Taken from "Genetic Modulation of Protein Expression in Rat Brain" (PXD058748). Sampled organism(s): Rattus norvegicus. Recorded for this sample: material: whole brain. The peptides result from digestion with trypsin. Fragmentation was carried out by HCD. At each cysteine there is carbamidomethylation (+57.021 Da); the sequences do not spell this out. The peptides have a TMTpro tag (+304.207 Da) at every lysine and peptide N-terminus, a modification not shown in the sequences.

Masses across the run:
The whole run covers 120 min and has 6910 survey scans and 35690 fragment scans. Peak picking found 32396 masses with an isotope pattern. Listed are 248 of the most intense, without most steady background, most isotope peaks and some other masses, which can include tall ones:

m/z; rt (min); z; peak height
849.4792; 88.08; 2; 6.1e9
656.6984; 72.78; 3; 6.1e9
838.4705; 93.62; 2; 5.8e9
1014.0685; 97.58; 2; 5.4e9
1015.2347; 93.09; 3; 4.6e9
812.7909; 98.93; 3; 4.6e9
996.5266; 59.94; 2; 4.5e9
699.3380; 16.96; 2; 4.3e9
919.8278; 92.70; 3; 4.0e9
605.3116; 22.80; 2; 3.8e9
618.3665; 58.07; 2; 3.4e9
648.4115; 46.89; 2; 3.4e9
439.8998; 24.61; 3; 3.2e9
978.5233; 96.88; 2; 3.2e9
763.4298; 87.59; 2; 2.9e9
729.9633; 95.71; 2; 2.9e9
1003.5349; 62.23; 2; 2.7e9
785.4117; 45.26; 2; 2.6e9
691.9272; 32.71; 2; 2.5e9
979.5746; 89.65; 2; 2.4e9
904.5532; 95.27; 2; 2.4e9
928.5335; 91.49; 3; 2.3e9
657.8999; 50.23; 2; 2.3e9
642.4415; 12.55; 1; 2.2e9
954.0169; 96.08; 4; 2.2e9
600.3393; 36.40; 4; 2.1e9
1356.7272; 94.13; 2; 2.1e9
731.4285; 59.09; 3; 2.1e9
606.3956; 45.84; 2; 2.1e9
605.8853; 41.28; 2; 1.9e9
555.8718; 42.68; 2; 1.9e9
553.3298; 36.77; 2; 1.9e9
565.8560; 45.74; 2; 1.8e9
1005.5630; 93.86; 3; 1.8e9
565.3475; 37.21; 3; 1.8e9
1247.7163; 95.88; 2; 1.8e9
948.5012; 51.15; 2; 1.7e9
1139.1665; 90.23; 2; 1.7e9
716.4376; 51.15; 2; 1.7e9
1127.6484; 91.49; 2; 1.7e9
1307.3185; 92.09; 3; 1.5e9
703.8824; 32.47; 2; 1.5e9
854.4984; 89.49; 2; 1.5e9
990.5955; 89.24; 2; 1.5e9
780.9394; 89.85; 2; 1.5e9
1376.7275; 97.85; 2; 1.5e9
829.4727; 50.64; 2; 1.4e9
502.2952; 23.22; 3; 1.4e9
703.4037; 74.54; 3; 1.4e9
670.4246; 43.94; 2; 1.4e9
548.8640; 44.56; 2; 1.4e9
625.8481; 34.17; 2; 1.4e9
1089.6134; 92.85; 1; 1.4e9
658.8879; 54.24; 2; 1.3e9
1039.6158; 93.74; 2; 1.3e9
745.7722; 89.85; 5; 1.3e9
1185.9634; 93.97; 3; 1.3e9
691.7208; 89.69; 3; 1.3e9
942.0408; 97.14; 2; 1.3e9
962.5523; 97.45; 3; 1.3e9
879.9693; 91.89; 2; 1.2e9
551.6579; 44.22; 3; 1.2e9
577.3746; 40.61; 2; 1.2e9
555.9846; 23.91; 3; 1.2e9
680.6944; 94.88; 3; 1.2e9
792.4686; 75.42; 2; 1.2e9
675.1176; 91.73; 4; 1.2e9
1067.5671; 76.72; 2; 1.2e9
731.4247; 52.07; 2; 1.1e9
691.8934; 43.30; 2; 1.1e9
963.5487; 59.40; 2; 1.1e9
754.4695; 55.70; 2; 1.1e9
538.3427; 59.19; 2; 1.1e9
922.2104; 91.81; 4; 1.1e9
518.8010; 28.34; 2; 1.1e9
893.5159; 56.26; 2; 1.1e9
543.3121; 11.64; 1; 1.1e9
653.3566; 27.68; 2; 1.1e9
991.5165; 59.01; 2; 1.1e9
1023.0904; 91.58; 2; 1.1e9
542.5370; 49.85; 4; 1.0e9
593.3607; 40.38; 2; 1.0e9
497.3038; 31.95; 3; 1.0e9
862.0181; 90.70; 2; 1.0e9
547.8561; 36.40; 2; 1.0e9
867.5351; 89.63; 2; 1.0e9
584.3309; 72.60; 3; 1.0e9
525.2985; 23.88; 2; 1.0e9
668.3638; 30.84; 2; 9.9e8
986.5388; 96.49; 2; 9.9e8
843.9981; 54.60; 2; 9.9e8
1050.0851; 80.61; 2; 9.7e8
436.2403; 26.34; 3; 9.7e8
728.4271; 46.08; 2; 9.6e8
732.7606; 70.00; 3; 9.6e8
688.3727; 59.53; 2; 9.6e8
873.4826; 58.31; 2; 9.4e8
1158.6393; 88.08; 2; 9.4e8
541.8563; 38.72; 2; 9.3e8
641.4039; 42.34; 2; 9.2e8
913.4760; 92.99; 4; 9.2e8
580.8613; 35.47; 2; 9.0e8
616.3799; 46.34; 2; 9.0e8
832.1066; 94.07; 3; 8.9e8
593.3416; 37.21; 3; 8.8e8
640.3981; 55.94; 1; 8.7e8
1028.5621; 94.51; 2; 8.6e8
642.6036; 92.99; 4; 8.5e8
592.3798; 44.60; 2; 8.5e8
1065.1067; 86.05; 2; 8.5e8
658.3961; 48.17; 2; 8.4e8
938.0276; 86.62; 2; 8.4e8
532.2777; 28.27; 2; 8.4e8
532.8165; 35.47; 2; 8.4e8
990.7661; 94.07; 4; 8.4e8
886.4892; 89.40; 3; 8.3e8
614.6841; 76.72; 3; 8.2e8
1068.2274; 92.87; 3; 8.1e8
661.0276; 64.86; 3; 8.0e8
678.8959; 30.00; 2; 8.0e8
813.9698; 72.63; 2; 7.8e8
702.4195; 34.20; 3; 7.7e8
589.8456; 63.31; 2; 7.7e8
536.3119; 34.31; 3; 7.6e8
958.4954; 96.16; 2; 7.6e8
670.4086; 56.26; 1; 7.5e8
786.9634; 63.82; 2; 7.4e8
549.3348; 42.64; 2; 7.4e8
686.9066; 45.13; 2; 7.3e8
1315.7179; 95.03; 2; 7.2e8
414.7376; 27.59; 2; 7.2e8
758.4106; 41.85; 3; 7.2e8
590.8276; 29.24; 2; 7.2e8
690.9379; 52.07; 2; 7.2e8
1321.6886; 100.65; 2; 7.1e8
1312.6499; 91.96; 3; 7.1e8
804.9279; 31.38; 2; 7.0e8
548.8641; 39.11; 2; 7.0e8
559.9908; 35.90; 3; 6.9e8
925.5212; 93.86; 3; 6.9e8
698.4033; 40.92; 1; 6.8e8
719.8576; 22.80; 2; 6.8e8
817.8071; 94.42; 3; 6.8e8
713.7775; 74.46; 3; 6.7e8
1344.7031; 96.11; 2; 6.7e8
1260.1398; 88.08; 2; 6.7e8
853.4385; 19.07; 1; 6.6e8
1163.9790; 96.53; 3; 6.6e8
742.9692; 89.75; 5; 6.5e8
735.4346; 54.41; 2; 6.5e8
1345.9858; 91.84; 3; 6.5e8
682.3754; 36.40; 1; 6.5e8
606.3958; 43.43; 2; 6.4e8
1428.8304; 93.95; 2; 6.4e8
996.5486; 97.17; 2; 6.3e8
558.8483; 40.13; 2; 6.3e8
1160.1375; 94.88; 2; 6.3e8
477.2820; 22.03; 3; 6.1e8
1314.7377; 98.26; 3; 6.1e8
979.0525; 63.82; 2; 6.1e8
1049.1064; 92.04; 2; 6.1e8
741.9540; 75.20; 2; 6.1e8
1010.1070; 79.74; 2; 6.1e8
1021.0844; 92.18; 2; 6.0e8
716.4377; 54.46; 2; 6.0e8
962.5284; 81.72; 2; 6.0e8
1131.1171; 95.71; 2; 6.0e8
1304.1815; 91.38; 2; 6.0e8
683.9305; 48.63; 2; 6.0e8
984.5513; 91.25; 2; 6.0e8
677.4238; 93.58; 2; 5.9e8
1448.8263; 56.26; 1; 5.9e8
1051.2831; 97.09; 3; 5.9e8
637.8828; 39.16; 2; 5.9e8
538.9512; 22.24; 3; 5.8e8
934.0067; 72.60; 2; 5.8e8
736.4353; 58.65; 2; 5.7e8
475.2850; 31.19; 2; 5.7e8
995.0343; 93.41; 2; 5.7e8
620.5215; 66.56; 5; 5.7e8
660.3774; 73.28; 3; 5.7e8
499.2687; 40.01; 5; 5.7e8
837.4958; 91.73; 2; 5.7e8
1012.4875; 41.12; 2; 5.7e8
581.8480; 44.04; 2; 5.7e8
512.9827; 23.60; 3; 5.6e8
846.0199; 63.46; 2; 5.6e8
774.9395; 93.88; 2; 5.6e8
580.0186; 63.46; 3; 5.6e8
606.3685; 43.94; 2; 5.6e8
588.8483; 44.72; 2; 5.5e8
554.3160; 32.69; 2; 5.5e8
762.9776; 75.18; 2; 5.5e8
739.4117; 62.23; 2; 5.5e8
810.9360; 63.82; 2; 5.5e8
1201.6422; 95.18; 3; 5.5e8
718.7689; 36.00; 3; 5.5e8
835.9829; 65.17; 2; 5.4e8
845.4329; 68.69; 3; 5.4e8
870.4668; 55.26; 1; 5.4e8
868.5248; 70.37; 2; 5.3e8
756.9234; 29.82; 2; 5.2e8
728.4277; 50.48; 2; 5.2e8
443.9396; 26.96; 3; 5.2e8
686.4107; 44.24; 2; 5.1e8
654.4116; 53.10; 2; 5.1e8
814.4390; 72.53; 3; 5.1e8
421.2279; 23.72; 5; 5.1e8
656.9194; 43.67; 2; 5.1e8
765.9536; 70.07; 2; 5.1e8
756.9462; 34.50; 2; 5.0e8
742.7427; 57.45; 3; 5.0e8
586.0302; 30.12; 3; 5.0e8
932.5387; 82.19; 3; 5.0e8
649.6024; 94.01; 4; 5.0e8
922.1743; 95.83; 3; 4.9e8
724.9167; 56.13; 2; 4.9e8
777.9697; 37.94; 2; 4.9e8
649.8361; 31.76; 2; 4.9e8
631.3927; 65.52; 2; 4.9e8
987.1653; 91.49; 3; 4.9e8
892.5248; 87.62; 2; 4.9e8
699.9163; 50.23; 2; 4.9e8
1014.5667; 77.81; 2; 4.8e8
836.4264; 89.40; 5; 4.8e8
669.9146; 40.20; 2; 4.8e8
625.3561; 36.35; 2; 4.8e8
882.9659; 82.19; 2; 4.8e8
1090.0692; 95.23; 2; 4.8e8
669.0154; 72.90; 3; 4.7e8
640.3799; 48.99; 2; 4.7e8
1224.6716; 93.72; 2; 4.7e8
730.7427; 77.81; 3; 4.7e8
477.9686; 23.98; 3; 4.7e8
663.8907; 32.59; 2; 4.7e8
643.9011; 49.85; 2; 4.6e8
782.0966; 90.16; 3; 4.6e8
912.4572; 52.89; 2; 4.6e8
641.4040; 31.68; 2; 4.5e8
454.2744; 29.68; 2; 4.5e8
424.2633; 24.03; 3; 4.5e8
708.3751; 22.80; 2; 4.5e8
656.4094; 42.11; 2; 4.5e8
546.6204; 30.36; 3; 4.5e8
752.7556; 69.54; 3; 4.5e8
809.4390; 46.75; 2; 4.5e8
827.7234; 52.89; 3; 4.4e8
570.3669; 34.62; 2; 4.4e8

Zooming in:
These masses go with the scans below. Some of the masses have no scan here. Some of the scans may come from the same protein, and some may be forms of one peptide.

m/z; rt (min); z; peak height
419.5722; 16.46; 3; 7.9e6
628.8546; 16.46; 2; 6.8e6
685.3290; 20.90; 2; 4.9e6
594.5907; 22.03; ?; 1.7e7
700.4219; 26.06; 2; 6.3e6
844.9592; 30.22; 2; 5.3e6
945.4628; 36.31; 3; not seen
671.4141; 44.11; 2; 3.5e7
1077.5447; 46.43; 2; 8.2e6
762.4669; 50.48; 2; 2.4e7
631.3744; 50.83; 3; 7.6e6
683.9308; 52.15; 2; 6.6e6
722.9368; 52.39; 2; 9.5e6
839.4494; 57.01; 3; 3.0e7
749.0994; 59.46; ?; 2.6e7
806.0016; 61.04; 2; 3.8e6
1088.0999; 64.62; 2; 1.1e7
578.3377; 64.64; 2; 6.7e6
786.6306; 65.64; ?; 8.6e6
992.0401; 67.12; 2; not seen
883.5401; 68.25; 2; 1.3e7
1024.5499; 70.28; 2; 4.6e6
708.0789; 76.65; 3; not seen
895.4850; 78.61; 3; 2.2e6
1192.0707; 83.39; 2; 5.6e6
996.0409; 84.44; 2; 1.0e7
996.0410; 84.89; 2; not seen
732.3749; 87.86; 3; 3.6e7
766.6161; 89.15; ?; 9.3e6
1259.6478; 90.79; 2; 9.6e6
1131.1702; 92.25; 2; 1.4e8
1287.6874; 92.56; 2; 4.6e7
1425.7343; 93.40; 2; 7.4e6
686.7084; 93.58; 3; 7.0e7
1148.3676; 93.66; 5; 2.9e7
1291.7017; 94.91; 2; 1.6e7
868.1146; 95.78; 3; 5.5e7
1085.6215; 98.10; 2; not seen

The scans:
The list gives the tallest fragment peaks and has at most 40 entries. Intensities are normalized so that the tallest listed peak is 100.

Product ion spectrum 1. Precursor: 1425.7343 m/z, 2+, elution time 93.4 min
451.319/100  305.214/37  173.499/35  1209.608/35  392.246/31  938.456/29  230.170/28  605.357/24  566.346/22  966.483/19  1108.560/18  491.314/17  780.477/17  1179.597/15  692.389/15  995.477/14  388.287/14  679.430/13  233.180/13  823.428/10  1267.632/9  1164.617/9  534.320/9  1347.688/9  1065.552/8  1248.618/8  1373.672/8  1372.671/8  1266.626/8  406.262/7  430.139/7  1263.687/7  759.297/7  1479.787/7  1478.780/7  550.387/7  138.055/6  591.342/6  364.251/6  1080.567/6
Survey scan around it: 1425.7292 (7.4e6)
Proposed sequence: SVNSMDGLASVLYPGCDTLDK
Confidence: very strong, 99%
Protein: Fatty acid CoA ligase Acsl3 (Acsl3, Q63151)
Ion assignments: 451.319 (y(1)) | 305.214 (intact tag) | 1209.608 (y(8)) | 392.246 (b(1)) | 938.456 (b(6)) | 605.357 (b(3)) | 566.346 (y(2)) | 1108.560 (b(8)) | 491.314 (b(2)) | 780.477 (y(4)) | 1179.597 (b(9)) | 692.389 (b(4)) | 995.477 (b(7)) | 679.430 (y(3)) | 823.428 (b(5)) | 1267.632 (b(10) M+1) | 1347.688 (b(11)-18) | 1248.618 (b(10)-18) | 1373.672 (y(9) M+1) | 1372.671 (y(9)) | 1266.626 (b(10)) | 430.139 (internal PGCD) | 1479.787 (b(12) M+1) | 1478.780 (b(12)) | 364.251 (a(1)) | 1080.567 (a(8))

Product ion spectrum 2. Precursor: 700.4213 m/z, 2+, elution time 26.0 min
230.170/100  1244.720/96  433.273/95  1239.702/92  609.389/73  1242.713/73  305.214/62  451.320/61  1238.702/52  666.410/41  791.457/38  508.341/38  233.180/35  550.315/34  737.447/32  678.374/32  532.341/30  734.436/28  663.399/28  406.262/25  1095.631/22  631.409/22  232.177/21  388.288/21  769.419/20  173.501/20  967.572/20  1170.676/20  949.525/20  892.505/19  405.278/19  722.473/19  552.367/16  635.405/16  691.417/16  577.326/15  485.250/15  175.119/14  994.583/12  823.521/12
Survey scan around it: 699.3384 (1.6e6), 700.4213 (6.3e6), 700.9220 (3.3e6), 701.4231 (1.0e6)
Proposed sequence: QGSTLTGK
Confidence: very strong, 99%
Protein: Histone deacetylase (Hdac5, A0A8I6G4R8)
Ion assignments: 433.273 (b(1)) | 609.389 (y(3)) | 305.214 (intact tag) | 451.320 (y(1)) | 791.457 (b(5)) | 508.341 (y(2)) | 678.374 (b(4)) | 967.572 (y(7)) | 949.525 (b(7)) | 892.505 (b(6)) | 405.278 (a(1)) | 722.473 (y(4)) | 691.417 (precursor-18^2) | 577.326 (b(3)) | 823.521 (y(5))

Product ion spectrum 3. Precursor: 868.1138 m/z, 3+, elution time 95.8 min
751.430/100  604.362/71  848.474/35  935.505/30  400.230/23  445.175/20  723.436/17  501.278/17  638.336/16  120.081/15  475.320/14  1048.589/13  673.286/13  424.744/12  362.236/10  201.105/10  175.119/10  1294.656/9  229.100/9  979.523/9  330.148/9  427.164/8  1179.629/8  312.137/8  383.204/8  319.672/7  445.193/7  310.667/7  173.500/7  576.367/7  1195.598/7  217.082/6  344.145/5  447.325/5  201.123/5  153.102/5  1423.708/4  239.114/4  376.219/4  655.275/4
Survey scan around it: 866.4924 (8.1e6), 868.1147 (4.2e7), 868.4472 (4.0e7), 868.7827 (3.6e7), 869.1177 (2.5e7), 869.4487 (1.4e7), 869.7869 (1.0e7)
Proposed sequence: GLEFPMTDLDMLSPIHTPQR
Confidence: very strong, 98%
Protein: Target of myb1 homolog (Chicken) (Tom1, Q5XI21)
Ion assignments: 751.430 (b(4)) | 604.362 (b(3)) | 935.505 (y(8)) | 400.230 (y(3)) | 445.175 (internal PMTD) | 723.436 (a(4)) | 501.278 (y(4)) | 638.336 (y(5)) | 120.081 (immonium F) | 475.320 (b(2)) | 1048.589 (y(9)) | 673.286 (internal PMTDLD) | 424.744 (y(7)^2) | 362.236 (b(1)) | 201.105 (internal PM-28) | 175.119 (y(1)) | 1294.656 (y(11)) | 229.100 (internal PM) | 979.523 (b(6)) | 330.148 (internal PMT) | 1179.629 (y(10)) | 312.137 (internal PMT-18) | 383.204 (y(3)-17) | 319.672 (y(5)^2) | 445.193 (internal TDLD) | 310.667 (y(5)-18^2) | 576.367 (a(3)) | 1195.598 (b(8)) | 217.082 (internal TD) | 344.145 (internal DLD) | 447.325 (a(2)) | 201.123 (internal LS) | 1423.708 (b(10)) | 239.114 (internal HT)

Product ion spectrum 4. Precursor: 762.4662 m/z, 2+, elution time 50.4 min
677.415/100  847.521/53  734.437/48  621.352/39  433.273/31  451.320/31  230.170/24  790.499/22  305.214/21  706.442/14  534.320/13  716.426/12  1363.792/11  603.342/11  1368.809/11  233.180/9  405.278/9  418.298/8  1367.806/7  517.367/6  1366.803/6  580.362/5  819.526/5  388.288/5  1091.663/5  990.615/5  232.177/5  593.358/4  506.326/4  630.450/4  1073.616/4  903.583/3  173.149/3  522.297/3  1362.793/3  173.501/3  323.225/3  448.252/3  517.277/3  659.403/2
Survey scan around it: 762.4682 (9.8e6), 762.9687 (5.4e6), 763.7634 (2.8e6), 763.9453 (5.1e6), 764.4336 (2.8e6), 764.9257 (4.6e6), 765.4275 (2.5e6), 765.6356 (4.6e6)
Proposed sequence: QTSILPEK
Confidence: very strong, 99%
Protein: Tripartite motif-containing protein 2 (Trim2, D3ZQG6)
Ion assignments: 677.415 (y(3)) | 847.521 (b(5)) | 734.437 (b(4)) | 621.352 (b(3)) | 433.273 (b(1)) | 451.320 (y(1)) | 790.499 (y(4)) | 305.214 (intact tag) | 706.442 (a(4)) | 534.320 (b(2)) | 716.426 (b(4)-18) | 603.342 (b(3)-18) | 405.278 (a(1)) | 580.362 (y(2)) | 819.526 (a(5)) | 1091.663 (y(7)) | 990.615 (y(6)) | 593.358 (a(3)) | 506.326 (a(2)) | 1073.616 (b(7)) | 903.583 (y(5)) | 659.403 (y(3)-18)

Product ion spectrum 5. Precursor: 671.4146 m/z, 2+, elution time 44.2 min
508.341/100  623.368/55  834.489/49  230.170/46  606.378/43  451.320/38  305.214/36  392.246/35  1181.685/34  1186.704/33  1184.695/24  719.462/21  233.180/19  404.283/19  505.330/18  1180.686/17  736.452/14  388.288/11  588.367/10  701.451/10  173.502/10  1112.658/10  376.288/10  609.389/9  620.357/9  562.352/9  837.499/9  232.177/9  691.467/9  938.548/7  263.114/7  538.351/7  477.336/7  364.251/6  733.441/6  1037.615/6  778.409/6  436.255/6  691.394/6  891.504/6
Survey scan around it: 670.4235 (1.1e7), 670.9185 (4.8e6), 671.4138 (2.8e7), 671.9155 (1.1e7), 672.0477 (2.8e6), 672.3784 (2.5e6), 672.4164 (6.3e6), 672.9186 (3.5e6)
Proposed sequence: VSELTGK
Confidence: strong, 90%
Protein: GRIP and coiled-coil domain-containing protein 2 (Gcc2, D3ZZL9) (or a close relative)
Ion assignments: 508.341 (y(2)) | 834.489 (b(5)) | 451.320 (y(1)) | 305.214 (intact tag) | 404.283 (b(1)) | 376.288 (a(1)) | 609.389 (y(3)) | 620.357 (b(3)) | 938.548 (y(6)) | 733.441 (b(4)) | 891.504 (b(6))

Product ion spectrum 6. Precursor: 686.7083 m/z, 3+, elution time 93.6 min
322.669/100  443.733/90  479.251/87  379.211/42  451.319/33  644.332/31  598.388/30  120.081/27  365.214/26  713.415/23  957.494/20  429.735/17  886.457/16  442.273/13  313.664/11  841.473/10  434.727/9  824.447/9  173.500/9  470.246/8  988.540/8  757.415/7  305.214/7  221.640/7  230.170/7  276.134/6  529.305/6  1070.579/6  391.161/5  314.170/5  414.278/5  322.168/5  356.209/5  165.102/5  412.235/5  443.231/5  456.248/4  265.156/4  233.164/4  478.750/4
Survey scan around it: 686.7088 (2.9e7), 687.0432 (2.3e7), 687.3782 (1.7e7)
Proposed sequence: HSDLEALFQDFK
Confidence: very strong, 99%
Protein: Similar to CG31653-PA, isoform CRA_a (Bltp3b, A6IFS5)
Ion assignments: 322.669 (b(3)^2) | 443.733 (b(5)^2) | 479.251 (b(6)^2) | 379.211 (b(4)^2) | 451.319 (y(1)) | 644.332 (b(3)) | 598.388 (y(2)) | 120.081 (immonium F) | 713.415 (y(3)) | 957.494 (b(6)) | 886.457 (b(5)) | 442.273 (b(1)) | 313.664 (b(3)-18^2) | 841.473 (y(4)) | 434.727 (b(5)-18^2) | 824.447 (y(4)-17) | 470.246 (b(6)-18^2) | 988.540 (y(5)) | 757.415 (b(4)) | 305.214 (intact tag) | 221.640 (b(1)^2) | 276.134 (internal FQ) | 529.305 (b(2)) | 1070.579 (b(7)) | 391.161 (internal FQD) | 314.170 (internal LEA) | 414.278 (a(1)) | 412.235 (y(4)-18^2) | 265.156 (b(2)^2)

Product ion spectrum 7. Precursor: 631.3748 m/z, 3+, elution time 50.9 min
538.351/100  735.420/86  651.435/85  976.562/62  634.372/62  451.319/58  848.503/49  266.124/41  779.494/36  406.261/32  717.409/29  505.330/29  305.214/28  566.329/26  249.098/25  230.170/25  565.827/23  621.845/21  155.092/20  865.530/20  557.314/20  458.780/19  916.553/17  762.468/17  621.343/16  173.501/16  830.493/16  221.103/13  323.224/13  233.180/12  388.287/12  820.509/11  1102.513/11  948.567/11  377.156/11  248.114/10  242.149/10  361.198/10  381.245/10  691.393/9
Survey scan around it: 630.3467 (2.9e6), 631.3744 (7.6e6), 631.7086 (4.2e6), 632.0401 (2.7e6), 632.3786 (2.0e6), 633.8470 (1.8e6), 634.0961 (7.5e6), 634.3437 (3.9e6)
Proposed sequence: TVETLQHQLSK
Confidence: very strong, 99%
Protein: GRIP and coiled-coil domain-containing protein 2 (Gcc2, D3ZZL9)
Ion assignments: 538.351 (y(2)) | 735.420 (b(4)) | 651.435 (y(3)) | 976.562 (b(6)) | 634.372 (b(3)) | 451.319 (y(1)) | 848.503 (b(5)) | 266.124 (internal QH) | 779.494 (y(4)) | 406.261 (b(1)) | 717.409 (b(4)-18) | 505.330 (b(2)) | 305.214 (intact tag) | 621.845 (b(8)^2 M+1) | 557.314 (b(7)^2) | 458.780 (y(5)^2) | 916.553 (y(5)) | 762.468 (y(4)-17) | 621.343 (b(8)^2) | 830.493 (b(5)-18) | 820.509 (a(5)) | 948.567 (a(6)) | 242.149 (internal LQ) | 381.245 (y(4)-18^2)

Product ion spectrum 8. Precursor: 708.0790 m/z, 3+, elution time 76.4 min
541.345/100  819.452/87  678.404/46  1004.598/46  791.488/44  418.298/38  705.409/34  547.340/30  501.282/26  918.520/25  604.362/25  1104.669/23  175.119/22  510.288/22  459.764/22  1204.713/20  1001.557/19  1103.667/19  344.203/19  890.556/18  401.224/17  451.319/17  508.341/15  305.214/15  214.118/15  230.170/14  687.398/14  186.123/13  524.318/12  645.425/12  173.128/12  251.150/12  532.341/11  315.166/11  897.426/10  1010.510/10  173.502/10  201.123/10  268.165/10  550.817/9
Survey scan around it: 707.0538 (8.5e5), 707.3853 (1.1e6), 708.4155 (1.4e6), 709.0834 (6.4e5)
Proposed sequence: LEGTNVTVNVLHPGIVR
Confidence: very strong, 99%
Protein: Retinol dehydrogenase 14 (Rdh14, A6HAN7)
Ion assignments: 541.345 (y(5)) | 819.452 (b(5)) | 678.404 (y(6)) | 1004.598 (y(9)) | 791.488 (y(7)) | 418.298 (b(1)) | 705.409 (b(4)) | 547.340 (b(2)) | 918.520 (b(6)) | 604.362 (b(3)) | 1104.669 (y(10) M+1) | 175.119 (y(1)) | 1204.713 (y(11)) | 1001.557 (b(7)-18) | 1103.667 (y(10)) | 890.556 (y(8)) | 305.214 (intact tag) | 214.118 (internal NV) | 687.398 (b(4)-18) | 186.123 (internal NV-28) | 524.318 (y(5)-17) | 173.128 (internal VT-28) | 251.150 (internal LH) | 315.166 (internal TNV) | 201.123 (internal VT) | 268.165 (internal PGI)

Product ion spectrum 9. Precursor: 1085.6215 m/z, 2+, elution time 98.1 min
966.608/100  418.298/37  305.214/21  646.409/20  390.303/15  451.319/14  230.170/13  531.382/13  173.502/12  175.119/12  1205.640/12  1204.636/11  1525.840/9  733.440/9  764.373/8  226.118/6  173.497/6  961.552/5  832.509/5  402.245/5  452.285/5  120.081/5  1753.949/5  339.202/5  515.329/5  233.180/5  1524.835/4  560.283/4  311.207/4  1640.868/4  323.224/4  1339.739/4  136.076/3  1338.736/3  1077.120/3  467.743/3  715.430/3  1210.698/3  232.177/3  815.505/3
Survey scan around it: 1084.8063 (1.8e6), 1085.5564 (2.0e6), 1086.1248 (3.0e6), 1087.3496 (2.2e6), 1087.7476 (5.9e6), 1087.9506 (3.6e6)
Proposed sequence: LLDSVEQDPGALLLGAVR
Confidence: very strong, 99%
Protein: Vacuolar fusion protein MON1 homolog (Mon1b, A0A8I6G3S1)
Ion assignments: 966.608 (y(10)) | 418.298 (b(1)) | 305.214 (intact tag) | 646.409 (b(3)) | 390.303 (a(1)) | 531.382 (b(2)) | 175.119 (y(1)) | 1205.640 (b(8) M+1) | 1204.636 (b(8)) | 733.440 (b(4)) | 226.118 (internal PGA) | 961.552 (b(6)) | 832.509 (b(5)) | 402.245 (y(4)) | 452.285 (internal PGALL) | 339.202 (internal PGAL) | 515.329 (y(5)) | 1524.835 (y(15)) | 1339.739 (y(13) M+1) | 1338.736 (y(13)) | 715.430 (b(4)-18)

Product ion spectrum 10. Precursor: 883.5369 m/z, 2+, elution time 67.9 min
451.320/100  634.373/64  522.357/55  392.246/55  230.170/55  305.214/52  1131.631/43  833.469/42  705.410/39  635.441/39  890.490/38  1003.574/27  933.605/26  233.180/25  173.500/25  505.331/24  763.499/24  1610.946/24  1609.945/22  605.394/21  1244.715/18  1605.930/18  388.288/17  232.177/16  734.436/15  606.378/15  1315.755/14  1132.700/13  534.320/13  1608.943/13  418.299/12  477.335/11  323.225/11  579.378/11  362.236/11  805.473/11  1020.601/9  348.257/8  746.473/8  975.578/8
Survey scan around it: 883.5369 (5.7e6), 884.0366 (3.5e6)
Proposed sequence: SLEAQGLQLAK
Confidence: very strong, 99%
Protein: Pleckstrin homology domain-containing family D member 1 (Plekhd1, B1WBU8)
Ion assignments: 451.320 (y(1)) | 634.373 (b(3)) | 522.357 (y(2)) | 392.246 (b(1)) | 305.214 (intact tag) | 1131.631 (b(8)) | 833.469 (b(5)) | 705.410 (b(4)) | 635.441 (y(3)) | 890.490 (b(6)) | 1003.574 (b(7)) | 933.605 (y(6)) | 505.331 (b(2)) | 763.499 (y(4)) | 1244.715 (b(9)) | 606.378 (a(3)) | 1315.755 (b(10)) | 1132.700 (y(8)) | 477.335 (a(2)) | 805.473 (a(5)) | 746.473 (y(4)-17) | 975.578 (a(7))

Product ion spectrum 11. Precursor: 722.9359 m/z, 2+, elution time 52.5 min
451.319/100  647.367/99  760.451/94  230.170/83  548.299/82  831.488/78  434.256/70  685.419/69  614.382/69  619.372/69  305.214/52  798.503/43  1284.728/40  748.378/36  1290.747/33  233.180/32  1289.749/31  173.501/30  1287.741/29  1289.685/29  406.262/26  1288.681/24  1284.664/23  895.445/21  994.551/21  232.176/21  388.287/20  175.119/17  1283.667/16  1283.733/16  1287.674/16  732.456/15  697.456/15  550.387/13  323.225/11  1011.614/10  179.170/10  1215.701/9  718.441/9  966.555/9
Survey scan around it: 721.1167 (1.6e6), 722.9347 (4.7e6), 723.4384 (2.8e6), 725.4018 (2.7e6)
Proposed sequence: ENVLAYK
Confidence: very strong, 99%
Protein: Ubiquitin carboxyl-terminal hydrolase 46 (Usp46, F1M625)
Ion assignments: 451.319 (y(1)) | 647.367 (b(3)) | 760.451 (b(4)) | 548.299 (b(2)) | 831.488 (b(5)) | 434.256 (b(1)) | 685.419 (y(3)) | 614.382 (y(2)) | 619.372 (a(3)) | 305.214 (intact tag) | 798.503 (y(4)) | 406.262 (a(1)) | 994.551 (b(6)) | 732.456 (a(4)) | 1011.614 (y(6)) | 966.555 (a(6))

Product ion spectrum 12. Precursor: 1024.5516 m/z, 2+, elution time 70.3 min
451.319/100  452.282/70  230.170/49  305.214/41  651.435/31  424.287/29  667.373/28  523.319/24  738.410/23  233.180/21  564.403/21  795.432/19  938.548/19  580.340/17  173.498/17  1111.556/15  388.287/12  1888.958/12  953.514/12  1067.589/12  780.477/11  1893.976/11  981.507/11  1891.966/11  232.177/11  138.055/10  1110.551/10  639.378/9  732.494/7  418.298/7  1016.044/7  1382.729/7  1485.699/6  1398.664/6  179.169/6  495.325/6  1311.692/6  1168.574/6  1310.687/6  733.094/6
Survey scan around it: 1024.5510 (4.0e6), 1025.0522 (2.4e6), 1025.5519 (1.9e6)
Proposed sequence: FAGSAGWEGTESLK
Confidence: very strong, 99%
Protein: Protein Red (Ik, Q66HG8)
Ion assignments: 451.319 (y(1)) | 452.282 (b(1)) | 305.214 (intact tag) | 651.435 (y(3)) | 424.287 (a(1)) | 667.373 (b(4)) | 523.319 (b(2)) | 738.410 (b(5)) | 564.403 (y(2)) | 795.432 (b(6)) | 938.548 (y(6)) | 580.340 (b(3)) | 953.514 (a(7)) | 1067.589 (y(7)) | 780.477 (y(4)) | 981.507 (b(7)) | 1110.551 (b(8)) | 639.378 (a(4)) | 1016.044 (precursor-17^2) | 495.325 (a(2)) | 1311.692 (y(9) M+1) | 1310.687 (y(9))

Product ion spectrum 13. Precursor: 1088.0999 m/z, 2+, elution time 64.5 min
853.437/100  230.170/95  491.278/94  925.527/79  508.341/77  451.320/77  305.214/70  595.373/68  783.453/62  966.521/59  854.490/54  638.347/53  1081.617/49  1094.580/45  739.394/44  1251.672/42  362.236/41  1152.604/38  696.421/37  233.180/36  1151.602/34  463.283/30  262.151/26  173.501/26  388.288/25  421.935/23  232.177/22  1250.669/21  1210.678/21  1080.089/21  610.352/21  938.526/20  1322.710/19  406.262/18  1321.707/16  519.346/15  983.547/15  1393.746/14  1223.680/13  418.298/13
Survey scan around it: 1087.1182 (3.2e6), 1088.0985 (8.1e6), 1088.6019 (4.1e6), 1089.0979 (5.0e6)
Proposed sequence: GEFTNLQGVAASTSGK
Confidence: very strong, 99%
Protein: Tripartite motif-containing protein 2 (Trim2, D3ZQG6)
Ion assignments: 853.437 (b(5)) | 491.278 (b(2)) | 925.527 (y(7)) | 508.341 (y(2)) | 451.320 (y(1)) | 305.214 (intact tag) | 595.373 (y(3)) | 783.453 (y(5)) | 966.521 (b(6)) | 854.490 (y(6)) | 638.347 (b(3)) | 1081.617 (y(9)) | 1094.580 (b(7)) | 739.394 (b(4)) | 362.236 (b(1)) | 1152.604 (b(8) M+1) | 696.421 (y(4)) | 1151.602 (b(8)) | 463.283 (a(2)) | 1250.669 (b(9)) | 610.352 (a(3)) | 938.526 (a(6)) | 1322.710 (b(10) M+1) | 1321.707 (b(10))

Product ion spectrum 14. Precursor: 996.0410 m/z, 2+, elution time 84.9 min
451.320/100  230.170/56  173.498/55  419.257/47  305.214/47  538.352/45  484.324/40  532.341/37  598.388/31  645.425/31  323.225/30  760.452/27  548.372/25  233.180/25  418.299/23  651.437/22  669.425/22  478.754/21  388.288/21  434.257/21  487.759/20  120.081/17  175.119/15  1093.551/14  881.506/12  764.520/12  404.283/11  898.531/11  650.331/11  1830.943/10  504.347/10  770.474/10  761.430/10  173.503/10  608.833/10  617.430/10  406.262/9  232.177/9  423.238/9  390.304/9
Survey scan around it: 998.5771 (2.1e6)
Proposed sequence: NLIDSMDQTAFK
Confidence: very strong, 99%
Protein: Protein kinase C delta type (Prkcd, P09215)
Ion assignments: 451.320 (y(1)) | 419.257 (b(1)) | 305.214 (intact tag) | 532.341 (b(2)) | 598.388 (y(2)) | 645.425 (b(3)) | 760.452 (b(4)) | 669.425 (y(3)) | 120.081 (immonium F) | 1093.551 (b(7)) | 881.506 (y(5)-17) | 898.531 (y(5)) | 504.347 (a(2)) | 770.474 (y(4)) | 617.430 (a(3))

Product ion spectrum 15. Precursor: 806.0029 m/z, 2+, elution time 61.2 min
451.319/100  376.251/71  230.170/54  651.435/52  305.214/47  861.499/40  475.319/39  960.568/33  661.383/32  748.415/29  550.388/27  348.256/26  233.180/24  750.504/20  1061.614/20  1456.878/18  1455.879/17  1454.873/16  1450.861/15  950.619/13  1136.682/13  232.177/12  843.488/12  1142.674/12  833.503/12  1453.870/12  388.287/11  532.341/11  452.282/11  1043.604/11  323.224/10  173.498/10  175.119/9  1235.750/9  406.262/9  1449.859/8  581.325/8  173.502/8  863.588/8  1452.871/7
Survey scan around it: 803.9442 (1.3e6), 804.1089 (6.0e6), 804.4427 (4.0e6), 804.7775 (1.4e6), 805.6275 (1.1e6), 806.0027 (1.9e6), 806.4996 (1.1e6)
Proposed sequence: AVGESLVTVK
Confidence: very strong, 99%
Protein: GRIP and coiled-coil domain-containing protein 2 (Gcc2, D3ZZL9)
Ion assignments: 451.319 (y(1)) | 376.251 (b(1)) | 651.435 (y(3)) | 305.214 (intact tag) | 861.499 (b(6)) | 475.319 (b(2)) | 960.568 (b(7)) | 661.383 (b(4)) | 748.415 (b(5)) | 550.388 (y(2)) | 348.256 (a(1)) | 750.504 (y(4)) | 1061.614 (b(8)) | 950.619 (y(6)) | 1136.682 (y(8)) | 843.488 (b(6)-18) | 1142.674 (b(9)-18) | 833.503 (a(6)) | 532.341 (b(3)) | 1043.604 (b(8)-18) | 1235.750 (y(9)) | 863.588 (y(5))

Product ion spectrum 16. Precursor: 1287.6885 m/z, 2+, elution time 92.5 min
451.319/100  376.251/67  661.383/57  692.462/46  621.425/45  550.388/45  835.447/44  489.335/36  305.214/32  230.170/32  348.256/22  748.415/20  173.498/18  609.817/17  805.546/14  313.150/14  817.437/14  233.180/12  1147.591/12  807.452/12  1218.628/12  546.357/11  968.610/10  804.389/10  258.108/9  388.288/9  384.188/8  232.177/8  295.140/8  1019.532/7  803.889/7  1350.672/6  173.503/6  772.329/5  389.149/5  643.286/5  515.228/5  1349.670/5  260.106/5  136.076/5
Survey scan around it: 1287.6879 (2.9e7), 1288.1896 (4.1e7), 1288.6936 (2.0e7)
Proposed sequence: ALGDSSPSQAMQEYIAAVK
Confidence: very strong, 99%
Protein: Acyl-CoA-binding domain-containing protein 6 (Acbd6, Q5RJK8)
Ion assignments: 451.319 (y(1)) | 376.251 (b(1)) | 661.383 (b(4)) | 692.462 (y(4)) | 621.425 (y(3)) | 550.388 (y(2)) | 835.447 (b(6)) | 489.335 (b(2)) | 305.214 (intact tag) | 348.256 (a(1)) | 748.415 (b(5)) | 805.546 (y(5)) | 313.150 (internal PSQ) | 817.437 (b(6)-18) | 1147.591 (b(9)) | 807.452 (a(6)) | 1218.628 (b(10)) | 546.357 (b(3)) | 968.610 (y(6)) | 258.108 (internal QE) | 384.188 (internal PSQA) | 295.140 (internal PSQ-18) | 1019.532 (b(8)) | 1350.672 (b(11) M+1) | 389.149 (internal MQE) | 643.286 (internal PSQAMQ) | 515.228 (internal PSQAM) | 1349.670 (b(11)) | 260.106 (internal MQ) | 136.076 (immonium Y)

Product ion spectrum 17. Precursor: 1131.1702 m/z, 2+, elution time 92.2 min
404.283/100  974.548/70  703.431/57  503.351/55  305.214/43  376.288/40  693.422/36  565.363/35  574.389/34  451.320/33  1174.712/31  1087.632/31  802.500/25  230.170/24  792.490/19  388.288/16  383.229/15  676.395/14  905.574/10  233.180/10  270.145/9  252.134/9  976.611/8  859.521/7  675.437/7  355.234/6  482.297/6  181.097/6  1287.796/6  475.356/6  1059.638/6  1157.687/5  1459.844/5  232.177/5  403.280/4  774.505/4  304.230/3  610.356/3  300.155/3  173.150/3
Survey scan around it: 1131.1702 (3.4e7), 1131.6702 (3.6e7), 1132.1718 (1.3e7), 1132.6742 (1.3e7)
Proposed sequence: VVAEVGDIPTALVQNK
Confidence: very strong, 99%
Protein: Ras-related protein Rab-23 (Rab23, D3ZRM5)
Ion assignments: 404.283 (b(1)) | 974.548 (b(7)) | 703.431 (b(4)) | 503.351 (b(2)) | 305.214 (intact tag) | 376.288 (a(1)) | 693.422 (y(3)) | 565.363 (y(2)) | 574.389 (b(3)) | 451.320 (y(1)) | 1174.712 (y(8)) | 1087.632 (b(8)) | 802.500 (b(5)) | 792.490 (y(4)) | 383.229 (internal IPTA) | 676.395 (y(3)-17) | 905.574 (y(5)) | 270.145 (internal PTA) | 252.134 (internal PTA-18) | 976.611 (y(6)) | 859.521 (b(6)) | 675.437 (a(4)) | 482.297 (internal PTALV) | 1287.796 (y(9)) | 475.356 (a(2)) | 1059.638 (a(8)) | 1157.687 (y(8)-17) | 1459.844 (y(11)) | 774.505 (a(5)) | 610.356 (internal PTALVQ) | 300.155 (internal VAE)

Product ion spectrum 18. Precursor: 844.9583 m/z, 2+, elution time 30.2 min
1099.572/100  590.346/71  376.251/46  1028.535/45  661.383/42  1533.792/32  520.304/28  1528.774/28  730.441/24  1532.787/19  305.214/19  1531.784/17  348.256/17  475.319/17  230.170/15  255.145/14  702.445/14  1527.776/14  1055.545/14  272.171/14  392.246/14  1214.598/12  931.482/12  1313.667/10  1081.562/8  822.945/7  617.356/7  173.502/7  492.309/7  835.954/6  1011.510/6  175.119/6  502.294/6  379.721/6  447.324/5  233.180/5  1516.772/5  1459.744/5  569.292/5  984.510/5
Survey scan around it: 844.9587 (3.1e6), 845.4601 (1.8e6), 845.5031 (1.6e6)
Proposed sequence: AVDAPPSSVTSTPR
Confidence: very strong, 99%
Protein: Similar to CLIP-170-related protein (Predicted) (Clip3, A6J9W1)
Ion assignments: 1099.572 (y(11)) | 590.346 (b(3)) | 376.251 (b(1)) | 1028.535 (y(10)) | 661.383 (b(4)) | 305.214 (intact tag) | 348.256 (a(1)) | 475.319 (b(2)) | 255.145 (y(2)-17) | 272.171 (y(2)) | 1214.598 (y(12)) | 931.482 (y(9)) | 1313.667 (y(13)) | 1081.562 (y(11)-18) | 835.954 (precursor-18^2) | 1011.510 (y(10)-17) | 175.119 (y(1)) | 447.324 (a(2)) | 569.292 (internal PPSSVT)

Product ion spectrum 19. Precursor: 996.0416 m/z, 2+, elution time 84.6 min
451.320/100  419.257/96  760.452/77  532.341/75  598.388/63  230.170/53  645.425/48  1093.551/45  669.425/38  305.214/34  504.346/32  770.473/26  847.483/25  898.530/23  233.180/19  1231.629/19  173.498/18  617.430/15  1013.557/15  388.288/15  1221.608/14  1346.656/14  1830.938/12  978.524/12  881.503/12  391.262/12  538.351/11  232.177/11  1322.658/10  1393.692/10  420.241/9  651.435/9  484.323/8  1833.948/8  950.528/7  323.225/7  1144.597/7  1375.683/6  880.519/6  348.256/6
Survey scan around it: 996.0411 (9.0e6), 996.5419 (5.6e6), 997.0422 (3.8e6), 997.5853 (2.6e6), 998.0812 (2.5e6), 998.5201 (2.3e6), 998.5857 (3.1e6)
The same precursor as scan 14 and at about the same time. Shared peaks include that scan's b(3), b(4), b(7), y(1), y(2), y(3), y(4) and y(5).
Proposed sequence: NLIDSMDQTAFK
Confidence: very strong, 99%
Protein: Protein kinase C delta type (Prkcd, P09215)
Ion assignments: 451.320 (y(1)) | 419.257 (b(1)) | 760.452 (b(4)) | 532.341 (b(2)) | 598.388 (y(2)) | 645.425 (b(3)) | 1093.551 (b(7)) | 669.425 (y(3)) | 305.214 (intact tag) | 504.346 (a(2)) | 770.473 (y(4)) | 847.483 (b(5)) | 898.530 (y(5)) | 1231.629 (y(8)) | 617.430 (a(3)) | 1013.557 (y(6)) | 1221.608 (b(8)) | 1346.656 (y(9)) | 978.524 (b(6)) | 881.503 (y(5)-17) | 391.262 (a(1)) | 1322.658 (b(9)) | 1393.692 (b(10)) | 950.528 (a(6)) | 1144.597 (y(7)) | 1375.683 (b(10)-18) | 880.519 (y(5)-18)

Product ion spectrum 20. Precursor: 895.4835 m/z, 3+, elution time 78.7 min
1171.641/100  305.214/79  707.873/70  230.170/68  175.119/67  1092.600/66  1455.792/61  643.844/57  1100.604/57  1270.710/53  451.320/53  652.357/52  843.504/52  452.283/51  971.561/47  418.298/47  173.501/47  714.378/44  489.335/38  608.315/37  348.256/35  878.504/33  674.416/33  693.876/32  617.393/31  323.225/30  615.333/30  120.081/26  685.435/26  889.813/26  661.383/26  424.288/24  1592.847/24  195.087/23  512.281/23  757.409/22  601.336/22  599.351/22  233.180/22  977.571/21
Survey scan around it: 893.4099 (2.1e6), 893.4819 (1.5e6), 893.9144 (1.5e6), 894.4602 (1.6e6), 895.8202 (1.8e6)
Proposed sequence: LAQGFGVDHGQVAEQSAGVLQLR
Confidence: very strong, 99%
Protein: Malonyl-CoA decarboxylase, mitochondrial (Mlycd, Q920F5)
Ion assignments: 1171.641 (y(11)) | 305.214 (intact tag) | 707.873 (b(11)^2) | 175.119 (y(1)) | 1092.600 (b(8)) | 1455.792 (y(14)) | 643.844 (b(10)^2) | 1100.604 (y(10)) | 1270.710 (y(12)) | 843.504 (y(8)) | 971.561 (y(9)) | 418.298 (b(1)) | 489.335 (b(2)) | 878.504 (b(6)) | 674.416 (b(4)) | 617.393 (b(3)) | 615.333 (b(9)^2) | 120.081 (immonium F) | 685.435 (y(6)) | 889.813 (precursor-17^3) | 1592.847 (y(15)) | 195.087 (internal HG) | 757.409 (b(12)^2) | 977.571 (b(7))

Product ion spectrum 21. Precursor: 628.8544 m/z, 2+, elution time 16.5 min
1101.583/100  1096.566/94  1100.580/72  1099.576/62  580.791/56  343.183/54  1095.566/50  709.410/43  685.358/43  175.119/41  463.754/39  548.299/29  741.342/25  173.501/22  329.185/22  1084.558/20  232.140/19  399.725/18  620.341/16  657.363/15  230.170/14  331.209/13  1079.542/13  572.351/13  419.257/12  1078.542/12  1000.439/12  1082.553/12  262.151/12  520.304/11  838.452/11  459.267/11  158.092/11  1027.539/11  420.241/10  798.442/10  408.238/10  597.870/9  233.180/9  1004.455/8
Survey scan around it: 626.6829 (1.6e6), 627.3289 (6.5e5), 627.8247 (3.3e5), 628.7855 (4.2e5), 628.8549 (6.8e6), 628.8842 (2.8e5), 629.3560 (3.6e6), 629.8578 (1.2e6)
Proposed sequence: NEHIQVGR
Confidence: very strong, 99%
Protein: DnaJ homolog subfamily C member 10 (Dnajc10, Q498R3)
Ion assignments: 709.410 (y(6)) | 685.358 (b(3)) | 175.119 (y(1)) | 463.754 (b(5)^2) | 548.299 (b(2)) | 232.140 (y(2)) | 399.725 (b(4)^2) | 620.341 (precursor-17^2) | 657.363 (a(3)) | 331.209 (y(3)) | 572.351 (y(5)) | 419.257 (b(1)) | 520.304 (a(2)) | 838.452 (y(7)) | 459.267 (y(4)) | 158.092 (y(1)-17) | 798.442 (b(4))

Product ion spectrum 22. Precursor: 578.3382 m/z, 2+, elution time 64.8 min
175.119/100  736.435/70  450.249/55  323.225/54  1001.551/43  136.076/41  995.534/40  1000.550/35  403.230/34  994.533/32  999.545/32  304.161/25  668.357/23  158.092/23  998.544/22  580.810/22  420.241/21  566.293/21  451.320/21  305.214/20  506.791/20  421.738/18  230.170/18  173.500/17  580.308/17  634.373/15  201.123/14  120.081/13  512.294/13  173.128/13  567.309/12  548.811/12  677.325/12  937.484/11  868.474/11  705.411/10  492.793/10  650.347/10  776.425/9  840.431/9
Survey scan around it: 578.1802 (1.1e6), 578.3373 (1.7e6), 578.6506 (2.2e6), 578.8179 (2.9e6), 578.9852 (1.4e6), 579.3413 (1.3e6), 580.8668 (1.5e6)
Proposed sequence: DFTLSLR
Confidence: very strong, 98%
Protein: Tripartite motif-containing protein 2 (Trim2, D3ZQG6)
Ion assignments: 175.119 (y(1)) | 736.435 (y(6)) | 668.357 (b(3)) | 158.092 (y(1)-17) | 420.241 (b(1)) | 305.214 (intact tag) | 120.081 (immonium F) | 567.309 (b(2)) | 868.474 (b(5)) | 650.347 (b(3)-18)

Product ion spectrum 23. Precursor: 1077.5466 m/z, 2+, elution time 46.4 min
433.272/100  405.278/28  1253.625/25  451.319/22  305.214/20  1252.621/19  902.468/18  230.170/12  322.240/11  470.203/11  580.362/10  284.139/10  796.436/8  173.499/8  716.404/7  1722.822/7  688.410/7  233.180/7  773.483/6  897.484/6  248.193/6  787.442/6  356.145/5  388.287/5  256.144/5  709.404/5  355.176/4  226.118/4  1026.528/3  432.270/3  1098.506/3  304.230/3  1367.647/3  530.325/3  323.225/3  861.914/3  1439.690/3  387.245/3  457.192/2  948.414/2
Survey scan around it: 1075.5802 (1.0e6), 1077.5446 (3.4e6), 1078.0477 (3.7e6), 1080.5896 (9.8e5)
Proposed sequence: QPWADPEETSEEK
Confidence: very strong, 99%
Protein: Vesicular glutamate transporter 2 (Slc17a6, Q9JI12)
Ion assignments: 433.272 (b(1)) | 405.278 (a(1)) | 1253.625 (y(8) M+1) | 451.319 (y(1)) | 305.214 (intact tag) | 1252.621 (y(8)) | 902.468 (b(5)) | 470.203 (internal PWAD) | 580.362 (y(2)) | 284.139 (internal PW) | 796.436 (y(4)) | 716.404 (b(3)) | 688.410 (a(3)) | 897.484 (y(5)) | 787.442 (b(4)) | 356.145 (internal PEE) | 256.144 (internal PW-28) | 709.404 (y(3)) | 355.176 (internal PWA) | 1026.528 (y(6)) | 1367.647 (y(9)) | 530.325 (b(2)) | 457.192 (internal PEET)

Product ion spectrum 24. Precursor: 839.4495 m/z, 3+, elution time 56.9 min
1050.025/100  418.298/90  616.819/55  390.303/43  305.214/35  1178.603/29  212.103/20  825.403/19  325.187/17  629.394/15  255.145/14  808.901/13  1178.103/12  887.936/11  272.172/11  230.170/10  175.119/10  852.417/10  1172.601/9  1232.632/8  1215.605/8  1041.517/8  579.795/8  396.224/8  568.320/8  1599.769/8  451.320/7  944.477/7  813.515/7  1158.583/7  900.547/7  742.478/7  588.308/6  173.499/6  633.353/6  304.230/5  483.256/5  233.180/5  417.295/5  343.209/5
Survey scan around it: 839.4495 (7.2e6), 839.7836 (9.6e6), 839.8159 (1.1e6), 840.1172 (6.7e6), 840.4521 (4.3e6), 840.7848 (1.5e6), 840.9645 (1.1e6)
Proposed sequence: LPNLASPSAEGPPRPCPGAAPR
Confidence: very strong, 99%
Protein: Target of myb1 homolog (Chicken) (Tom1, Q5XI21)
Ion assignments: 1050.025 (y(21)^2) | 418.298 (b(1)) | 616.819 (y(12)^2) | 390.303 (a(1)) | 305.214 (intact tag) | 212.103 (internal PN) | 825.403 (y(8)) | 325.187 (internal PNL) | 629.394 (b(3)) | 255.145 (y(2)-17) | 808.901 (y(16)^2) | 887.936 (y(18)^2) | 272.172 (y(2)) | 175.119 (y(1)) | 852.417 (y(17)^2) | 1232.632 (y(12)) | 1215.605 (y(12)-17) | 1041.517 (y(21)-17^2) | 579.795 (y(11)-17^2) | 396.224 (internal PNLA) | 568.320 (y(6)) | 1599.769 (y(16)-17) | 944.477 (y(19)^2) | 813.515 (b(5)) | 1158.583 (y(11)-17) | 900.547 (b(6)) | 742.478 (b(4)) | 588.308 (y(11)^2) | 483.256 (internal PNLAS) | 343.209 (y(3))

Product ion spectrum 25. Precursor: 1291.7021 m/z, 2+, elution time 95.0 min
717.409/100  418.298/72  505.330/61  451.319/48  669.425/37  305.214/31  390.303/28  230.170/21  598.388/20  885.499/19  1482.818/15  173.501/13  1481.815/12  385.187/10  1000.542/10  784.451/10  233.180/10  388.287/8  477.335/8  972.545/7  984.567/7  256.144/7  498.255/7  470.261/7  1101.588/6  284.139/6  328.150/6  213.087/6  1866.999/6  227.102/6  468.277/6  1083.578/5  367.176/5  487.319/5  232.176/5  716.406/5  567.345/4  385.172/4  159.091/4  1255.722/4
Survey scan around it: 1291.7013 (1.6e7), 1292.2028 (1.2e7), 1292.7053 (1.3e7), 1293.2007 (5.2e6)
Proposed sequence: LSPDPWTPETGLVTDAFK
Confidence: very strong, 99%
Protein: Fatty acid CoA ligase Acsl3 (Acsl3, Q63151)
Ion assignments: 717.409 (b(4)) | 418.298 (b(1)) | 505.330 (b(2)) | 451.319 (y(1)) | 669.425 (y(3)) | 305.214 (intact tag) | 390.303 (a(1)) | 598.388 (y(2)) | 885.499 (y(5)) | 1482.818 (y(11) M+1) | 1481.815 (y(11)) | 385.187 (internal PWT) | 1000.542 (b(6)) | 784.451 (y(4)) | 477.335 (a(2)) | 972.545 (a(6)) | 984.567 (y(6)) | 256.144 (internal PW-28) | 498.255 (internal PETGL) | 1101.588 (b(7)) | 284.139 (internal PW) | 328.150 (internal TPE) | 213.087 (internal PD) | 227.102 (internal PE) | 1083.578 (b(7)-18) | 367.176 (internal PWT-18) | 487.319 (b(2)-18) | 385.172 (internal PETG) | 159.091 (immonium W) | 1255.722 (y(9))

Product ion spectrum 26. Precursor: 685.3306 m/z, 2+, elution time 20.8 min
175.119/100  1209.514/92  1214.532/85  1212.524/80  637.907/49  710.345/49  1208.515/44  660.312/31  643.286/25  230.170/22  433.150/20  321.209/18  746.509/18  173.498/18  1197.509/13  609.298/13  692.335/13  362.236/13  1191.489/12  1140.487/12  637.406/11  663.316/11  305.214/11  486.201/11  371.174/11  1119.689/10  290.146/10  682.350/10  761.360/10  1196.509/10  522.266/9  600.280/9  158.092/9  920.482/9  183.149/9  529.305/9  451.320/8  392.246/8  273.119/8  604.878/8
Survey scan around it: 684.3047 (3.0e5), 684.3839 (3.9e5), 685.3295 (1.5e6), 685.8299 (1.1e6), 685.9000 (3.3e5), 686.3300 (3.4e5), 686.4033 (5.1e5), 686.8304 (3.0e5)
Proposed sequence: GCSTPLCDR
Confidence: very strong, 99%
Protein: Fatty acid CoA ligase Acsl3 (Acsl3, Q63151)
Ion assignments: 175.119 (y(1)) | 710.345 (b(4)) | 660.312 (y(5)) | 643.286 (y(5)-17) | 433.150 (y(3)-17) | 609.298 (b(3)) | 692.335 (b(4)-18) | 362.236 (b(1)) | 305.214 (intact tag) | 486.201 (internal PLCD) | 371.174 (internal PLC) | 290.146 (y(2)) | 682.350 (a(4)) | 761.360 (y(6)) | 522.266 (b(2)) | 158.092 (y(1)-17) | 920.482 (b(6)) | 273.119 (y(2)-17)

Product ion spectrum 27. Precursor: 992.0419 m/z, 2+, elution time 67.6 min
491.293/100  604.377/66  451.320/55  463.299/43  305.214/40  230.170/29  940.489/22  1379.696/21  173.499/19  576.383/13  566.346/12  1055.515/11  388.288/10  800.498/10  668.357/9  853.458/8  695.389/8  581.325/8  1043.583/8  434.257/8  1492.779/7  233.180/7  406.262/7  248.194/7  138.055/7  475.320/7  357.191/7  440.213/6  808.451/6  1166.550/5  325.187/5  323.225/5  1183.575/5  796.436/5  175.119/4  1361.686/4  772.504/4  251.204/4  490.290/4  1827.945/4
Proposed sequence: WLPVQDSGTEDK
Confidence: strong, 90%
Protein: Signal peptidase complex subunit 1 (Spcs1, D3ZFK5)
Ion assignments: 491.293 (b(1)) | 604.377 (b(2)) | 451.320 (y(1)) | 463.299 (a(1)) | 305.214 (intact tag) | 940.489 (y(6)) | 1379.696 (y(10)) | 576.383 (a(2)) | 566.346 (y(2)) | 1055.515 (y(7)) | 800.498 (b(4)) | 853.458 (y(5)) | 695.389 (y(3)) | 1043.583 (b(6)) | 1492.779 (y(11)) | 440.213 (internal PVQD) | 1166.550 (y(8)-17) | 325.187 (internal PVQ) | 1183.575 (y(8)) | 796.436 (y(4)) | 1361.686 (y(10)-18) | 772.504 (a(4))

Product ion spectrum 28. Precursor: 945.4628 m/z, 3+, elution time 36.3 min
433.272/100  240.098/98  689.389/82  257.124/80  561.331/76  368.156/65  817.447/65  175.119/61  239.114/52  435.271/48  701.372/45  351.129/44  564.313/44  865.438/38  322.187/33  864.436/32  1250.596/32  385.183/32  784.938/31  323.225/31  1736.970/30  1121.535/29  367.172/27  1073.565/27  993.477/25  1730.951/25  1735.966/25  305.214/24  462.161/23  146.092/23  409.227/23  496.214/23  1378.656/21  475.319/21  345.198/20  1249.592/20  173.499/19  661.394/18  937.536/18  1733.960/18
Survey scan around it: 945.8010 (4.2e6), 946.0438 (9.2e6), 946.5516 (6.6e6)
Proposed sequence: QQQQQQQQQQQQEYHELFR
Confidence: very strong, 99%
Protein: Serine/threonine-protein kinase SIK3 (Sik3, M0RD40)
Ion assignments: 433.272 (b(1)) | 689.389 (b(3)) | 257.124 (internal QQ) | 561.331 (b(2)) | 817.447 (b(4)) | 175.119 (y(1)) | 435.271 (y(3)) | 701.372 (y(5)) | 564.313 (y(4)) | 322.187 (y(2)) | 864.436 (y(6)) | 385.183 (internal QQQ) | 1121.535 (y(8)) | 1073.565 (b(6)) | 993.477 (y(7)) | 305.214 (intact tag) | 1249.592 (y(9)) | 661.394 (a(3))

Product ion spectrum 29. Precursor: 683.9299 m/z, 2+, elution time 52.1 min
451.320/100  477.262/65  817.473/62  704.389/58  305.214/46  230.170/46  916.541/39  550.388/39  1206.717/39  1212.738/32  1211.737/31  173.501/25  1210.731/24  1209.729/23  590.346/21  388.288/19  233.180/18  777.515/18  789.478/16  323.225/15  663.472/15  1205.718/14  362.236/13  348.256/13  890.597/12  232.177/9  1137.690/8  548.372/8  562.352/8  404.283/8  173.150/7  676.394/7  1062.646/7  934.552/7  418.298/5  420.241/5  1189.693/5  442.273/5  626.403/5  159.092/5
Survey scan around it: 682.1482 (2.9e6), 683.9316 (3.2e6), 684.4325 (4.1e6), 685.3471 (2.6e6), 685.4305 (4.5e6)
Proposed sequence: GDINLVK
Confidence: very strong, 99%
Protein: receptor protein serine/threonine kinase (Bmpr2, F1LQC5)
Ion assignments: 451.320 (y(1)) | 477.262 (b(2)) | 817.473 (b(5)) | 704.389 (b(4)) | 305.214 (intact tag) | 916.541 (b(6)) | 550.388 (y(2)) | 590.346 (b(3)) | 777.515 (y(4)) | 789.478 (a(5)) | 663.472 (y(3)) | 362.236 (b(1)) | 890.597 (y(5)) | 562.352 (a(3)) | 676.394 (a(4))

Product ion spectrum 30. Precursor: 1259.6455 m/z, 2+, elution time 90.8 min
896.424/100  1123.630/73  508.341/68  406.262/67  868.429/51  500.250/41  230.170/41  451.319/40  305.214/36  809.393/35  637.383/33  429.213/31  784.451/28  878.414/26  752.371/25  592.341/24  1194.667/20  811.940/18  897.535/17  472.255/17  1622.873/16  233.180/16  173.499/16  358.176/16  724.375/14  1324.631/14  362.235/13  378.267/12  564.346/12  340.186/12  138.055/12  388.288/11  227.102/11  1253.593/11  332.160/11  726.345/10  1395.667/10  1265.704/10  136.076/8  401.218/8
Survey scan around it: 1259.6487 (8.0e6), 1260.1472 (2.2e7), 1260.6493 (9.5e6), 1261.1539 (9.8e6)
Proposed sequence: TWCGSPPYAAPELFEGK
Confidence: very strong, 99%
Protein: Serine/threonine-protein kinase SIK3 (Sik3, M0RD40)
Ion assignments: 896.424 (b(5)) | 1123.630 (y(7)) | 508.341 (y(2)) | 406.262 (b(1)) | 868.429 (a(5)) | 500.250 (internal PPYAA) | 451.319 (y(1)) | 305.214 (intact tag) | 809.393 (b(4)) | 637.383 (y(3)) | 429.213 (internal PPYA) | 784.451 (y(4)) | 878.414 (b(5)-18) | 752.371 (b(3)) | 592.341 (b(2)) | 1194.667 (y(8)) | 811.940 (y(12)^2) | 897.535 (y(5)) | 1622.873 (y(12)) | 358.176 (internal PPY) | 724.375 (a(3)) | 1324.631 (b(9)) | 378.267 (a(1)) | 564.346 (a(2)) | 340.186 (internal PEL) | 227.102 (internal PE) | 1253.593 (b(8)) | 332.160 (internal PYA) | 1395.667 (b(10)) | 1265.704 (y(9)) | 136.076 (immonium Y)

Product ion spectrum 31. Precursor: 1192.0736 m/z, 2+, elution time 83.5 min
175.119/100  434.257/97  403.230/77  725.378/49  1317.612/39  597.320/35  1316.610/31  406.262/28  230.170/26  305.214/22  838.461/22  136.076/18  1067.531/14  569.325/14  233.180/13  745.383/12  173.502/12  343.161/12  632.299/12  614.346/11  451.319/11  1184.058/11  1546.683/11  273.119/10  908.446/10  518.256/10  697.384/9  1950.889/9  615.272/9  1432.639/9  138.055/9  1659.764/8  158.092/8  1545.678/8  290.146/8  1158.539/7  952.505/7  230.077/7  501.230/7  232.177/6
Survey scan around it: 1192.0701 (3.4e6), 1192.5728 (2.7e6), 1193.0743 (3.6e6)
Proposed sequence: EYQLNDSASYYLNDLDR
Confidence: very strong, 99%
Protein: Guanine nucleotide-binding protein G(i) subunit alpha-3 (Gnai3, P08753)
Ion assignments: 175.119 (y(1)) | 434.257 (b(1)) | 403.230 (y(3)) | 725.378 (b(3)) | 1317.612 (y(11) M+1) | 597.320 (b(2)) | 1316.610 (y(11)) | 406.262 (a(1)) | 305.214 (intact tag) | 838.461 (b(4)) | 136.076 (immonium Y) | 1067.531 (b(6)) | 569.325 (a(2)) | 745.383 (y(6)) | 343.161 (internal LND) | 632.299 (y(5)) | 1546.683 (y(13) M+1) | 273.119 (y(2)-17) | 908.446 (y(7)) | 518.256 (y(4)) | 697.384 (a(3)) | 615.272 (y(5)-17) | 158.092 (y(1)-17) | 1545.678 (y(13)) | 290.146 (y(2)) | 1158.539 (y(9)) | 952.505 (b(5)) | 230.077 (internal ND) | 501.230 (y(4)-17)

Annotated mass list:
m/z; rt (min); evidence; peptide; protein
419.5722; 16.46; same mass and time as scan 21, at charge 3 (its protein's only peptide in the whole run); NEHIQVGR; Dnajc10 (rests on one peptide)
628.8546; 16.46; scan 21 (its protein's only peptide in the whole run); NEHIQVGR; Dnajc10 (rests on one peptide)
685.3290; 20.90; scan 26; GCSTPLCDR; Acsl3
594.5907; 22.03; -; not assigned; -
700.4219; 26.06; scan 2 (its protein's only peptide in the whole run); QGSTLTGK; Hdac5 (rests on one peptide)
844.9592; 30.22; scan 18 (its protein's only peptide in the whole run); AVDAPPSSVTSTPR; Clip3 (rests on one peptide)
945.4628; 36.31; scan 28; QQQQQQQQQQQQEYHELFR; Sik3
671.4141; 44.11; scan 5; VSELTGK; Gcc2 (or a close relative)
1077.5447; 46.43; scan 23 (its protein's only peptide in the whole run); QPWADPEETSEEK; Slc17a6 (rests on one peptide)
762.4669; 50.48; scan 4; QTSILPEK; Trim2
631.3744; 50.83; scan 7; TVETLQHQLSK; Gcc2
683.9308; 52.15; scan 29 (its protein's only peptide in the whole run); GDINLVK; Bmpr2 (rests on one peptide)
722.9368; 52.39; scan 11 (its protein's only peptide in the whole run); ENVLAYK; Usp46 (rests on one peptide)
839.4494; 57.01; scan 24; LPNLASPSAEGPPRPCPGAAPR; Tom1
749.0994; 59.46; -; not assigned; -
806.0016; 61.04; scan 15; AVGESLVTVK; Gcc2
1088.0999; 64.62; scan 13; GEFTNLQGVAASTSGK; Trim2
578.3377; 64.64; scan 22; DFTLSLR; Trim2
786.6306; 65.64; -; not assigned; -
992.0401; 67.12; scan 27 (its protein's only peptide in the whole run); WLPVQDSGTEDK; Spcs1 (rests on one peptide)
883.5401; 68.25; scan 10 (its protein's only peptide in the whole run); SLEAQGLQLAK; Plekhd1 (rests on one peptide)
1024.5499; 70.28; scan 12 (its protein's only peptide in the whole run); FAGSAGWEGTESLK; Ik (rests on one peptide)
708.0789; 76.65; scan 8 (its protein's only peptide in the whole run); LEGTNVTVNVLHPGIVR; Rdh14 (rests on one peptide)
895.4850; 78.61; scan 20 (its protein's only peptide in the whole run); LAQGFGVDHGQVAEQSAGVLQLR; Mlycd (rests on one peptide)
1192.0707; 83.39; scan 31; EYQLNDSASYYLNDLDR; Gnai3
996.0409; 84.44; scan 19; NLIDSMDQTAFK; Prkcd
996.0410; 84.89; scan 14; NLIDSMDQTAFK; Prkcd
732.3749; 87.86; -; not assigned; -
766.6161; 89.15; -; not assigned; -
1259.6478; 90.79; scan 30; TWCGSPPYAAPELFEGK; Sik3
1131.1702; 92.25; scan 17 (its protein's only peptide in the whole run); VVAEVGDIPTALVQNK; Rab23 (rests on one peptide)
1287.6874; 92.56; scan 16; ALGDSSPSQAMQEYIAAVK; Acbd6
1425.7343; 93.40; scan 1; SVNSMDGLASVLYPGCDTLDK; Acsl3
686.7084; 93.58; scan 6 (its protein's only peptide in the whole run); HSDLEALFQDFK; Bltp3b (rests on one peptide)
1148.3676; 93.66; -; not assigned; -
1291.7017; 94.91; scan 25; LSPDPWTPETGLVTDAFK; Acsl3
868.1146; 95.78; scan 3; GLEFPMTDLDMLSPIHTPQR; Tom1
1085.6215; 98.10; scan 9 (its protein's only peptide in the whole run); LLDSVEQDPGALLLGAVR; Mon1b (rests on one peptide)

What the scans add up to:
- Scans 1, 25 and 26: 3 peptides of Fatty acid CoA ligase Acsl3 (Acsl3, Q63151). These scans cover residues 70-90, 423-431 and 682-699 of its 720 residues.
- Scans 3 and 24: 2 peptides of Target of myb1 homolog (Chicken) (Tom1, Q5XI21). These scans cover residues 148-167 and 457-478 of its 492 residues.
- Scans 4, 13 and 22: 3 peptides of Tripartite motif-containing protein 2 (Trim2, D3ZQG6). These scans cover residues 65-72, 400-406 and 484-499 of its 744 residues.
- Scans 5, 7 and 15: 3 peptides of GRIP and coiled-coil domain-containing protein 2 (Gcc2, D3ZZL9). These scans cover residues 639-645, 775-784 and 1448-1458 of its 1679 residues. 1 of the peptides could also come from a close relative.
- Scans 28 and 30: 2 peptides of Serine/threonine-protein kinase SIK3 (Sik3, M0RD40). These scans cover residues 221-237 and 1051-1069 of its 1369 residues.